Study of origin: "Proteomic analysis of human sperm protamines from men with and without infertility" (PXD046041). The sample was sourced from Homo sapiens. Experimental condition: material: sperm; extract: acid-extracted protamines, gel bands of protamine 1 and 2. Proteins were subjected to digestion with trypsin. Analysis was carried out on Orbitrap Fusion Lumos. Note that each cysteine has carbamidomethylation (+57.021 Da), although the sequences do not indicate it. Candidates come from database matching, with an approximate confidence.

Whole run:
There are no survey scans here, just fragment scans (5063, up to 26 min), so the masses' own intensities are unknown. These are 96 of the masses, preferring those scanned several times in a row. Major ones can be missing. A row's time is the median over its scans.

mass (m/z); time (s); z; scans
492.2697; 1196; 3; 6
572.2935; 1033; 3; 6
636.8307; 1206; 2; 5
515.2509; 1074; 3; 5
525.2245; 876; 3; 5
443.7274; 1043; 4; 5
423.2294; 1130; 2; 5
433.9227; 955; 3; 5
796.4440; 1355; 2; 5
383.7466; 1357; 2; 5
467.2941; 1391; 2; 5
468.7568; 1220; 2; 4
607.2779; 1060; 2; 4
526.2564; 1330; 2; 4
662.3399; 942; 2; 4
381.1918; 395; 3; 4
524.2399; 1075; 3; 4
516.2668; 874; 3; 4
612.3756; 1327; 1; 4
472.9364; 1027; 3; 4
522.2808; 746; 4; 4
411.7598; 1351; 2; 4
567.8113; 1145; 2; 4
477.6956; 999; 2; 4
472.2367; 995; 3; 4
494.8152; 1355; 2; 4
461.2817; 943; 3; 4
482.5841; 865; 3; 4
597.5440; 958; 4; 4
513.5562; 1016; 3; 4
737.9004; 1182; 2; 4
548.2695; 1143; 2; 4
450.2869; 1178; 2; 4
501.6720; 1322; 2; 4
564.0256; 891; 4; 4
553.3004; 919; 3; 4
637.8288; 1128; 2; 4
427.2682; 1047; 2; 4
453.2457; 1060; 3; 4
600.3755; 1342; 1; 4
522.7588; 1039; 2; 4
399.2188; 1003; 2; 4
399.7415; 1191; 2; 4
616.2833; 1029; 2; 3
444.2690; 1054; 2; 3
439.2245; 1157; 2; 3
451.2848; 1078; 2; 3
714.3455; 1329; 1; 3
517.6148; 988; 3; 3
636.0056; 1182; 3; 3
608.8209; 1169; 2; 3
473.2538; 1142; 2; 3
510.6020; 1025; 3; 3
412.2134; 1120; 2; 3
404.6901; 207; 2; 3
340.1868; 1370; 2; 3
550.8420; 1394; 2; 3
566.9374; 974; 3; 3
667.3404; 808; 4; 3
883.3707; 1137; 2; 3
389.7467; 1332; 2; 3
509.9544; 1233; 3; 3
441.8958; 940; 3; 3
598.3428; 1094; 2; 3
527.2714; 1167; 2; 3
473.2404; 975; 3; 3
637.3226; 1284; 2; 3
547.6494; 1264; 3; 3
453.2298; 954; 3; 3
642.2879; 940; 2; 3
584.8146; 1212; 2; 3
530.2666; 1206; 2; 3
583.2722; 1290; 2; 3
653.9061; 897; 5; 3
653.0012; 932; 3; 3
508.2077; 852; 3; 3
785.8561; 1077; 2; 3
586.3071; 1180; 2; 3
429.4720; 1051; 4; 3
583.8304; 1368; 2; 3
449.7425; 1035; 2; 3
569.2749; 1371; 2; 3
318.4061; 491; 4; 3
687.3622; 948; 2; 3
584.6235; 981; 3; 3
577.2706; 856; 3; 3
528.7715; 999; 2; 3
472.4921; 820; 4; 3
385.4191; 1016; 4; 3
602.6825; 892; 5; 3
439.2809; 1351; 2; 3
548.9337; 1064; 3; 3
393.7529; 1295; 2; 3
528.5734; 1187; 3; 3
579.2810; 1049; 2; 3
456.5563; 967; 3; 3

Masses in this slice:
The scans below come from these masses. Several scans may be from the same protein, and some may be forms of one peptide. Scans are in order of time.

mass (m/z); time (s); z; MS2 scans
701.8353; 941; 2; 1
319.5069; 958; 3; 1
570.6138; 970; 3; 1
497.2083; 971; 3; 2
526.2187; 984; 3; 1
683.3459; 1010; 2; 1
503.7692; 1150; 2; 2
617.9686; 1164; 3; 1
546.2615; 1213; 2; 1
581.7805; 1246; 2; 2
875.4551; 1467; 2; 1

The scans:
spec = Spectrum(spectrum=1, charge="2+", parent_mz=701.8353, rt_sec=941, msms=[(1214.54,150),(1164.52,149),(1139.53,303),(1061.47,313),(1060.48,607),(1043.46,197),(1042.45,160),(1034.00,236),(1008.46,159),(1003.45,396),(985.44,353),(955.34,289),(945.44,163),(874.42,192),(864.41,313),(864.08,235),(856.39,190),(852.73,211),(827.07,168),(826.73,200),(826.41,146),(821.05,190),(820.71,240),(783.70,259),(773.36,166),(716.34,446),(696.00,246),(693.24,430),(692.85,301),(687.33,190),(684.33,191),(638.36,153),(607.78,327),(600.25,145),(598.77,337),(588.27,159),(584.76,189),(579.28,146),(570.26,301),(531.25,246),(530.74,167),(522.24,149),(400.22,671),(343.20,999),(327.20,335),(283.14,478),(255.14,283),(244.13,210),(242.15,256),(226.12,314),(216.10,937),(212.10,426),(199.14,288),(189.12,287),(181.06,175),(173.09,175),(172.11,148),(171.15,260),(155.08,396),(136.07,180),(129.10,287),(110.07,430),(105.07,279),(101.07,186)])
Interpreted peaks: 189.12 -> y2 +AV, 343.20 -> y4 +PG, 400.22 -> y5 +G, 687.33 -> y8 +GTE, 199.14 -> b2 +VV, 327.20 -> b3 +Q, 531.25 -> b5 +GM(+15.99), 588.27 -> b6 +G, 716.34 -> b7 +Q, 773.36 -> b8 +G, 874.42 -> b9 +T, 1003.45 -> b10 +E, 1060.48 -> b11 +G, 1214.54 -> b13 +PG, 856.39 -> b9-H2O, 985.44 -> b10-H2O, 1042.45 -> b11-H2O, 1043.46 -> b11-NH3, 1139.53 -> b12-H2O, 171.15 -> a2, 212.10 -> internal GPG, 226.12 -> internal PGA, 283.14 -> internal GPGA, 101.07 -> Q immonium
Plausible peptides:
1. VVQGM(+15.99)GQGTEGPGAV (confidence 99%)
From: IQ domain-containing protein N (IQCN, Q9H0B3)

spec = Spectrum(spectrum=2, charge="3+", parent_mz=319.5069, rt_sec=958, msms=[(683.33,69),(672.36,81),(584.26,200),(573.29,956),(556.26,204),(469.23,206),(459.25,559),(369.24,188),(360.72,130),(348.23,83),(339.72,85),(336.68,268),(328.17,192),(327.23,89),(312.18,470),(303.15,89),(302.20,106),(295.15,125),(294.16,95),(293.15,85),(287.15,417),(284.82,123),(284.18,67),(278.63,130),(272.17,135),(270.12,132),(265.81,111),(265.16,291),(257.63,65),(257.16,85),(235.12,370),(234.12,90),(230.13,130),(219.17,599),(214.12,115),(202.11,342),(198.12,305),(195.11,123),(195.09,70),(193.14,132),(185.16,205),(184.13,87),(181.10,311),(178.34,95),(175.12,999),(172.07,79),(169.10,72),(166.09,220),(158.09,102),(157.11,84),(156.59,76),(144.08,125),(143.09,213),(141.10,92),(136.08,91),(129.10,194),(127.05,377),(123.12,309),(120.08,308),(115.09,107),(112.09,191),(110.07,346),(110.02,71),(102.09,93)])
Interpreted peaks: 175.12 -> y1 +R, 312.18 -> y2 +H, 156.59 -> y2(2+), 459.25 -> y3 +F, 230.13 -> y3(2+), 573.29 -> y4 +N, 287.15 -> y4(2+), 672.36 -> y5 +V, 336.68 -> y5(2+), 172.07 -> b2 +GN, 157.11 -> y1-H2O, 158.09 -> y1-NH3, 295.15 -> y2-NH3, 556.26 -> y4-NH3, 278.63 -> y4-NH3(2+), 328.17 -> y5-NH3(2+), 144.08 -> a2, 257.16 -> a3, 214.12 -> internal VN, 110.07 -> H immonium, 112.09 -> R-NH3 immonium, 120.08 -> F immonium
Plausible peptides:
1. GNLVNFHR (confidence 99%)
From: Phospholipase A2, membrane associated (PLA2G2A, P14555)

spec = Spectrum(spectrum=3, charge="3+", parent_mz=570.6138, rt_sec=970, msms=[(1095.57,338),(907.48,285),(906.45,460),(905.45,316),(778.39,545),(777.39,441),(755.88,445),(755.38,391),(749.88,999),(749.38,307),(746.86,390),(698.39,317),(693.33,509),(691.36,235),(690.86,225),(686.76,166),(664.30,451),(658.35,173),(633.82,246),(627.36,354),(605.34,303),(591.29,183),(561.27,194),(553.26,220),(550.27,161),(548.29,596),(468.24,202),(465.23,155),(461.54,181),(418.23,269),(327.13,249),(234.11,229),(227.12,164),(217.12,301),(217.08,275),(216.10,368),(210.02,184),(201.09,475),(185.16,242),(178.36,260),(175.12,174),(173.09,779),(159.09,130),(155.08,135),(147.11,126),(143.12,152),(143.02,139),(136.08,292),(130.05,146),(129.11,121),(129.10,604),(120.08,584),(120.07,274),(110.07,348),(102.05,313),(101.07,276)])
Interpreted peaks: 175.12 -> y1 +R, 627.36 -> y5, 698.39 -> y6 +A, 418.23 -> y7(2+) +H, 1095.57 -> y9 +PY, 548.29 -> y9(2+), 690.86 -> y12(2+) +GDI, 755.38 -> y13(2+) +E, 201.09 -> b2 +AE, 746.86 -> y13-NH3(2+), 173.09 -> a2, 101.07 -> Q immonium, 102.05 -> E immonium, 110.07 -> H immonium, 136.08 -> Y immonium, 691.36 -> y12(2+) 13C, 755.88 -> y13(2+) 13C
Plausible peptides:
1. AEEGDIPYHAPQQVR (confidence 99%)
From: IQ domain-containing protein N (IQCN, Q9H0B3)

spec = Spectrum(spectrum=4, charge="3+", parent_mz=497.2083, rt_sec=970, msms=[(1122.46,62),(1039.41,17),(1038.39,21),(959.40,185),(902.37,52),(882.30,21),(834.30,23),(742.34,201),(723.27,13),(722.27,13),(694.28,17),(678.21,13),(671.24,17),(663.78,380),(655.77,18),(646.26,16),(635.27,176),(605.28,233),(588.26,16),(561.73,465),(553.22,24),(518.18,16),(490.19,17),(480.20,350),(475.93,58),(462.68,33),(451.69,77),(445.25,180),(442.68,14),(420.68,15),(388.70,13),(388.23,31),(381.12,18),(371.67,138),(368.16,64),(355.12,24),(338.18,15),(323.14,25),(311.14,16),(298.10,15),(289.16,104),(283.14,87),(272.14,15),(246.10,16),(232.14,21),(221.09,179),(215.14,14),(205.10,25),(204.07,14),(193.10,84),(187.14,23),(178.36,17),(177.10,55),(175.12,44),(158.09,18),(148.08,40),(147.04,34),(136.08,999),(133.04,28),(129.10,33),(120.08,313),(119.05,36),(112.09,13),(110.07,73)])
Interpreted peaks: 175.12 -> y1 +R, 232.14 -> y2 +G, 289.16 -> y3 +G, 388.23 -> y4 +V, 445.25 -> y5 +G, 605.28 -> y6 +C, 742.34 -> y7 +H, 371.67 -> y7(2+), 902.37 -> y8 +C, 451.69 -> y8(2+), 959.40 -> y9 +G, 480.20 -> y9(2+), 1122.46 -> y10 +Y, 561.73 -> y10(2+), 635.27 -> y11(2+) +F, 663.78 -> y12(2+) +G, 221.09 -> b2 +YG, 368.16 -> b3 +F, 158.09 -> y1-NH3, 272.14 -> y3-NH3, 588.26 -> y6-NH3, 553.22 -> y10-NH3(2+), 193.10 -> a2, 177.10 -> internal GF-CO, 205.10 -> internal GF, 283.14 -> internal FY-CO, 298.10 -> internal CH, 311.14 -> internal FY, 355.12 -> internal GCH, 381.12 -> internal YGC, 518.18 -> internal YGCH, 110.07 -> H immonium, 112.09 -> R-NH3 immonium, 120.08 -> F immonium, 133.04 -> C(cam) immonium, 136.08 -> Y immonium
Plausible peptides:
1. YGFYGCHCGVGGR (confidence 99%)
From: Phospholipase A2, membrane associated (PLA2G2A, P14555)

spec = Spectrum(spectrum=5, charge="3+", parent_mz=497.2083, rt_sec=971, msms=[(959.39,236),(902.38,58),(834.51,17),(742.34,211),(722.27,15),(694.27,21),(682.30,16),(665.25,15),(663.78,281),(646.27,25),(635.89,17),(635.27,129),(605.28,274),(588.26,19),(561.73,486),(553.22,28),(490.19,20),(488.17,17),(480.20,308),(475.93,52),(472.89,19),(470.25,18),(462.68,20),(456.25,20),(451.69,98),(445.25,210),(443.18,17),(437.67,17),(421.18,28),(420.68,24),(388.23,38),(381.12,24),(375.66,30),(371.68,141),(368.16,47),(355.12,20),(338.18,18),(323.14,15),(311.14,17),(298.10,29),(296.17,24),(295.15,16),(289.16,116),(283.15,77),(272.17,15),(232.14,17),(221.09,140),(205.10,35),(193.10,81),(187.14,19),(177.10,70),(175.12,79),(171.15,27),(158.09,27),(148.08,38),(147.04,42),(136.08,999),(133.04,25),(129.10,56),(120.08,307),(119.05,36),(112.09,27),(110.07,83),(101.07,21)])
The same precursor as scan 4 and at about the same time. The peaks in common include scan 4's y7(2+), y8, y8(2+), y9, y9(2+), y10(2+), y11(2+) and y12(2+).
Interpreted peaks: 175.12 -> y1 +R, 232.14 -> y2 +G, 289.16 -> y3 +G, 388.23 -> y4 +V, 445.25 -> y5 +G, 605.28 -> y6 +C, 742.34 -> y7 +H, 371.68 -> y7(2+), 902.38 -> y8 +C, 451.69 -> y8(2+), 959.39 -> y9 +G, 480.20 -> y9(2+), 561.73 -> y10(2+) +Y, 635.27 -> y11(2+) +F, 663.78 -> y12(2+) +G, 221.09 -> b2 +YG, 368.16 -> b3 +F, 158.09 -> y1-NH3, 588.26 -> y6-NH3, 443.18 -> y8-NH3(2+), 553.22 -> y10-NH3(2+), 193.10 -> a2, 177.10 -> internal GF-CO, 205.10 -> internal GF, 283.15 -> internal FY-CO, 298.10 -> internal CH, 311.14 -> internal FY, 355.12 -> internal GCH, 381.12 -> internal YGC, 110.07 -> H immonium, 112.09 -> R-NH3 immonium, 120.08 -> F immonium, 133.04 -> C(cam) immonium, 136.08 -> Y immonium
Plausible peptides:
1. YGFYGCHCGVGGR (confidence 99%)
From: Phospholipase A2, membrane associated (PLA2G2A, P14555)

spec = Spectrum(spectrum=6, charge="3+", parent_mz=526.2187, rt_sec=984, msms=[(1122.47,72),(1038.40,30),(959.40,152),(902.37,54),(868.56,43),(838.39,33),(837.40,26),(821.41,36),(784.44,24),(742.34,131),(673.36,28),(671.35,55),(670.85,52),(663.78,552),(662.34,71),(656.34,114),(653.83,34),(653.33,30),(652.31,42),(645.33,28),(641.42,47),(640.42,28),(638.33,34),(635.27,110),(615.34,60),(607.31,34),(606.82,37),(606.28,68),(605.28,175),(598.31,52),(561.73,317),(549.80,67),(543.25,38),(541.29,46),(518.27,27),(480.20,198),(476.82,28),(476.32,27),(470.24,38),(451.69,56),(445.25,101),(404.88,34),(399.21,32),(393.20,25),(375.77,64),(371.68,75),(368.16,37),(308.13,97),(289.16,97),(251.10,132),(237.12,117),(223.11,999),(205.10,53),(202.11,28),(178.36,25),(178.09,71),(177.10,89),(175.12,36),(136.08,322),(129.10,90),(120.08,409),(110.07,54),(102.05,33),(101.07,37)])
Compared with scan 4, the neutral mass is about 87.03 Da heavier. Recurring here: scan 4's y8, y8(2+), y9, y9(2+), y10, y10(2+), y11(2+) and y12(2+). Moved by the same mass: scan 4's b2 to 308.13 (b3 here).
Interpreted peaks: 175.12 -> y1 +R, 289.16 -> y3 +GG, 445.25 -> y5 +GV, 605.28 -> y6 +C, 742.34 -> y7 +H, 371.68 -> y7(2+), 902.37 -> y8 +C, 451.69 -> y8(2+), 959.40 -> y9 +G, 480.20 -> y9(2+), 1122.47 -> y10 +Y, 561.73 -> y10(2+), 635.27 -> y11(2+) +F, 663.78 -> y12(2+) +G, 251.10 -> b2 +SY, 308.13 -> b3 +G, 223.11 -> a2, 177.10 -> internal GF-CO, 205.10 -> internal GF, 368.16 -> internal YGF, 110.07 -> H immonium, 120.08 -> F immonium, 136.08 -> Y immonium
Plausible peptides:
1. SYGFYGCHCGVGGR (confidence 99%)
From: Phospholipase A2, membrane associated (PLA2G2A, P14555)

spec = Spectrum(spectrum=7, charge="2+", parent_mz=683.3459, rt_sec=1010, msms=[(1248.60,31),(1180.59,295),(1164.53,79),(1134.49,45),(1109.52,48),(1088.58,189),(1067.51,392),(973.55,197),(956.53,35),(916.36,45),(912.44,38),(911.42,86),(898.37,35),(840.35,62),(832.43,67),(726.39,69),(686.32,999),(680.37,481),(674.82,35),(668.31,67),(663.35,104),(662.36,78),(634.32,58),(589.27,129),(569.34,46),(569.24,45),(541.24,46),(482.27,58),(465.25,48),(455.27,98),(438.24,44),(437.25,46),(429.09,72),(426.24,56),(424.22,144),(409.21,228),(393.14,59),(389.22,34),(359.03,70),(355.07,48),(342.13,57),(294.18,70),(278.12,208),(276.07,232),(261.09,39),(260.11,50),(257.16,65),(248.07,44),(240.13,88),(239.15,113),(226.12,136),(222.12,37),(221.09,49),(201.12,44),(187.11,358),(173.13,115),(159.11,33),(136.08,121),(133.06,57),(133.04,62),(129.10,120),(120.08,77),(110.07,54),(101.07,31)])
Interpreted peaks: 278.12 -> y2 +CV, 393.14 -> y3 +D, 589.27 -> y5 +PV, 686.32 -> y6 +P, 911.42 -> y8 +PQ, 1109.52 -> y10 +PT, 257.16 -> b2 +KQ, 455.27 -> b4 +PT, 680.37 -> b6 +PQ, 389.22 -> b7(2+) +P, 973.55 -> b9 +PV, 1088.58 -> b10 +D, 1248.60 -> b11 +C, 260.11 -> y2-H2O, 668.31 -> y6-H2O, 239.15 -> b2-H2O, 240.13 -> b2-NH3, 437.25 -> b4-H2O, 438.24 -> b4-NH3, 662.36 -> b6-H2O, 663.35 -> b6-NH3, 956.53 -> b9-NH3, 226.12 -> internal QP, 248.07 -> internal DC-CO, 276.07 -> internal DC, 294.18 -> internal PPV, 409.21 -> internal PPVD, 424.22 -> internal QPTP, 569.24 -> internal PPVDC, 634.32 -> internal PQPPVD, 101.07 -> Q immonium, 133.04 -> C(cam) immonium
Plausible peptides:
1. KQPTPQPPVDCV (confidence 99%)
From: Loricrin (LORICRIN, P23490)

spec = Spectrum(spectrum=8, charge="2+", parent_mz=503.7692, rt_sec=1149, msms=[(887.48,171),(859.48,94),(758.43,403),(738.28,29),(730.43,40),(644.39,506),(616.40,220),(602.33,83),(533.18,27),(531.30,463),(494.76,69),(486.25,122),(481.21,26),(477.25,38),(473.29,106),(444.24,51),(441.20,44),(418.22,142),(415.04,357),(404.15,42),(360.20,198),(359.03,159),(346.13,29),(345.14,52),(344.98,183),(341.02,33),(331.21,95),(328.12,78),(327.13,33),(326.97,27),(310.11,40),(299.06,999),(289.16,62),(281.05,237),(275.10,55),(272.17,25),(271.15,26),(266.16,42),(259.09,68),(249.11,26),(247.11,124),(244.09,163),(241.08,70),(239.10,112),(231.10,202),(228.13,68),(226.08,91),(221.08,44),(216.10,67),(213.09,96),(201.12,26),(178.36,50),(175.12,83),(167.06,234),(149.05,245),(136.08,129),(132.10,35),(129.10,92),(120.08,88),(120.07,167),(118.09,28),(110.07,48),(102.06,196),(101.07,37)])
Interpreted peaks: 120.07 -> y1 +T, 271.15 -> b2 +RN, 418.22 -> b3 +F, 531.30 -> b4 +I, 266.16 -> b4(2+), 644.39 -> b5 +L, 887.48 -> b7 +DQ, 444.24 -> b7(2+), 102.06 -> y1-H2O, 231.10 -> y2-NH3, 345.14 -> y3-H2O, 346.13 -> y3-NH3, 616.40 -> a5, 859.48 -> a7, 101.07 -> Q immonium, 120.08 -> F immonium
Plausible peptides:
1. RNFILDQT (confidence 95%)
From: Heterogeneous nuclear ribonucleoprotein U (HNRNPU, Q00839)

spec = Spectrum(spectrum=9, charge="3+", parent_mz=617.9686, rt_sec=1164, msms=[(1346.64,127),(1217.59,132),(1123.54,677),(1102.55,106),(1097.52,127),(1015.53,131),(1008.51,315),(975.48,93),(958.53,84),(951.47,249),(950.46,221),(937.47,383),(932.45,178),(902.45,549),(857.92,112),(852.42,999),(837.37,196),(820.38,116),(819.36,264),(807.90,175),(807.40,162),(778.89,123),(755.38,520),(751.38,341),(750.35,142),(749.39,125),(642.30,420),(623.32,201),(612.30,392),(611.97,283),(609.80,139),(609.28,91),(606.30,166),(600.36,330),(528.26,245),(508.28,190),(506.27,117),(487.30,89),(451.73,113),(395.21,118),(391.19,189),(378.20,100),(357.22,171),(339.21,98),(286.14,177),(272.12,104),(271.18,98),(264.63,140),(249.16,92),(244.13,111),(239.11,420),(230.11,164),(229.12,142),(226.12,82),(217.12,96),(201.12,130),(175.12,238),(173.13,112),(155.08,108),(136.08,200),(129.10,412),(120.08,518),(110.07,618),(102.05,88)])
Interpreted peaks: 175.12 -> y1 +R, 391.19 -> y3 +SE, 528.26 -> y4 +H, 264.63 -> y4(2+), 642.30 -> y5 +N, 755.38 -> y6 +L, 378.20 -> y6(2+), 902.45 -> y7 +F, 451.73 -> y7(2+), 1015.53 -> y8 +L, 1102.55 -> y9 +S, 1217.59 -> y10 +D, 1346.64 -> y11 +E, 778.89 -> y13(2+) +PL, 807.40 -> y14(2+) +G, 857.92 -> y15(2+) +T, 239.11 -> b2 +HT, 506.27 -> b5 +GPL, 750.35 -> b7 +ED, 837.37 -> b8 +S, 950.46 -> b9 +L, 1097.52 -> b10 +F, 819.36 -> b8-H2O, 932.45 -> b9-H2O, 611.97 -> p-H2O(3+), 612.30 -> p-NH3(3+), 155.08 -> internal GP, 173.13 -> internal SL-CO, 201.12 -> internal SL, 102.05 -> E immonium, 110.07 -> H immonium, 120.08 -> F immonium, 807.90 -> y14(2+) 13C, 951.47 -> b9 13C
Plausible peptides:
1. HTGPLEDSLFLNHSER (confidence 99%)
From: Sperm-associated microtubule inner protein 10 (SPMIP10, Q6ZNM6)

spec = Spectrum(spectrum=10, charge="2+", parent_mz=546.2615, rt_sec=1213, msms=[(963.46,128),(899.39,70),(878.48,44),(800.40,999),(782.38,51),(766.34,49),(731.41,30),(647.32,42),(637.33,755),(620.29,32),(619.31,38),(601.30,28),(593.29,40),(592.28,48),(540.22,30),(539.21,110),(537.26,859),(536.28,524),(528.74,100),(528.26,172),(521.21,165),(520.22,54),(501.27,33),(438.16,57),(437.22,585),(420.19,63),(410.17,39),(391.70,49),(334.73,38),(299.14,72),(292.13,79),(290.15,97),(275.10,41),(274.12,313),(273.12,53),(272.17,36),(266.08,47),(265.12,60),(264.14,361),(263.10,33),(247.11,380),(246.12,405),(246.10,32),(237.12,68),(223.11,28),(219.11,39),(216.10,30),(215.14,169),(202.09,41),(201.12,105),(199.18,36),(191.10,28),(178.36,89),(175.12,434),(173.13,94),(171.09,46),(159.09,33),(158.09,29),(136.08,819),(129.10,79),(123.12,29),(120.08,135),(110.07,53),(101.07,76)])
Interpreted peaks: 175.12 -> y1 +R, 290.15 -> y2 +D, 437.22 -> y3 +F, 536.28 -> y4 +V, 637.33 -> y5 +T, 800.40 -> y6 +Y, 963.46 -> y7 +Y, 292.13 -> b2 +QY, 158.09 -> y1-NH3, 273.12 -> y2-NH3, 420.19 -> y3-NH3, 782.38 -> y6-H2O, 391.70 -> y6-H2O(2+), 274.12 -> b2-H2O, 438.16 -> b3-NH3, 899.39 -> b7-H2O, 101.07 -> a1, 264.14 -> a2, 537.26 -> p-H2O(2+), 173.13 -> internal TV-CO, 201.12 -> internal TV, 237.12 -> internal YT-CO, 247.11 -> internal YT-H2O, 263.10 -> internal FD, 265.12 -> internal YT, 120.08 -> F immonium, 136.08 -> Y immonium
Plausible peptides:
1. QYYTVFDR (confidence 99%)
From: Pepsin A (PGA, P00791, Sus scrofa), a common contaminant

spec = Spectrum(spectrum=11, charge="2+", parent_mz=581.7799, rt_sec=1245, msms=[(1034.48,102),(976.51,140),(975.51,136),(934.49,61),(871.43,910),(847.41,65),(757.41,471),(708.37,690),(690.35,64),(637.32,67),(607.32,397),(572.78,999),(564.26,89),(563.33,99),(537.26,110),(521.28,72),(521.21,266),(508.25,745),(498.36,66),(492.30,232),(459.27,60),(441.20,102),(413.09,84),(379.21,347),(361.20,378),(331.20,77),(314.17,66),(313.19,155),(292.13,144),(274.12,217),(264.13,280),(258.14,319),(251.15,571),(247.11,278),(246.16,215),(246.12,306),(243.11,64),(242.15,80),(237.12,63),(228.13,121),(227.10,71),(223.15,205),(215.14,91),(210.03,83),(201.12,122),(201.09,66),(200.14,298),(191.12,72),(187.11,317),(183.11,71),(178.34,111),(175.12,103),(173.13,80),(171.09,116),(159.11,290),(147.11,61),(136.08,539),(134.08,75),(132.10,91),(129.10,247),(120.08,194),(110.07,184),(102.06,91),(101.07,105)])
Against scan 10, the neutral mass is about 71.04 Da heavier. Recurring here: that scan's b2. Shifted by that mass: scan 10's y1 to 246.16 (y2 here), y3 to 508.25 (y4 here), y4 to 607.32 (y5 here), y5 to 708.37 (y6 here), y6 to 871.43 (y7 here).
Interpreted peaks: 246.16 -> y2 +RA, 508.25 -> y4 +FD, 607.32 -> y5 +V, 708.37 -> y6 +T, 871.43 -> y7 +Y, 1034.48 -> y8 +Y, 292.13 -> b2 +QY, 537.26 -> b8(2+), 690.35 -> y6-H2O, 274.12 -> b2-H2O, 101.07 -> a1, 264.13 -> a2, 572.78 -> p-H2O(2+), 173.13 -> internal TV-CO, 183.11 -> internal TV-H2O, 201.12 -> internal TV, 120.08 -> F immonium, 136.08 -> Y immonium
Plausible peptides:
1. QYYTVFDRA (confidence 99%)
From: Pepsin A (PGA, P00791, Sus scrofa), a common contaminant

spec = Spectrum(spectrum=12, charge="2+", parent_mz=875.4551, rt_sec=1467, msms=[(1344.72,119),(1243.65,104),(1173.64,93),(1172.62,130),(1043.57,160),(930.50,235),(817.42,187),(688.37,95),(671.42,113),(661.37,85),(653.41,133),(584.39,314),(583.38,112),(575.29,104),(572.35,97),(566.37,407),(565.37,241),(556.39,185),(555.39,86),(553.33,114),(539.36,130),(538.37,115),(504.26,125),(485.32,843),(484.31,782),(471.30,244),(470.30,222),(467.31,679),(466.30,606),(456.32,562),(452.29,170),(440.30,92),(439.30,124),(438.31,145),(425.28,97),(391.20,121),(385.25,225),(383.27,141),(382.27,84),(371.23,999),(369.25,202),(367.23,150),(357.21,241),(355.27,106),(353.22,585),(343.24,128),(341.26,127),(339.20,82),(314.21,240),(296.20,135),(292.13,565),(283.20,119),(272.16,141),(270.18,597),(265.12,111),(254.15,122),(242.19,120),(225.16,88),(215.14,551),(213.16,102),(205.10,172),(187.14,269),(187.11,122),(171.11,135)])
Interpreted peaks: nothing assigned
Plausible peptides: no reliable match

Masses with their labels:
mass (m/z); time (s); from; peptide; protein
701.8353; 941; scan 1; VVQGM(+15.99)GQGTEGPGAV; IQCN
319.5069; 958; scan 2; GNLVNFHR; PLA2G2A
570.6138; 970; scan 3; AEEGDIPYHAPQQVR; IQCN
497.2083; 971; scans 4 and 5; YGFYGCHCGVGGR; PLA2G2A
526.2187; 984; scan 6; SYGFYGCHCGVGGR; PLA2G2A
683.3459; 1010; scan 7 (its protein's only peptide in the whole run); KQPTPQPPVDCV; LORICRIN (rests on one peptide)
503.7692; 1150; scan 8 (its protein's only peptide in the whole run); RNFILDQT; HNRNPU (rests on one peptide)
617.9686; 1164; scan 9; HTGPLEDSLFLNHSER; SPMIP10
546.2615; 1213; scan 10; QYYTVFDR; PGA of Sus scrofa, a contaminant
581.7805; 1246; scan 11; QYYTVFDRA; PGA of Sus scrofa, a contaminant
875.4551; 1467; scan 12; unassigned; -

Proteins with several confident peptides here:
- Scans 1 and 3: 2 peptides of IQ domain-containing protein N (IQCN, Q9H0B3). These scans cover residues 158-172 and 1080-1094 of its 1180 residues.
- Scans 2, 4, 5 and 6: 3 peptides of Phospholipase A2, membrane associated (PLA2G2A, P14555). These scans cover residues 20-27 and 40-53 of its 144 residues.
- Scans 10 and 11: 2 peptides of Pepsin A (PGA, P00791, Sus scrofa), a common contaminant. These scans cover residues 367-375 of its 385 residues.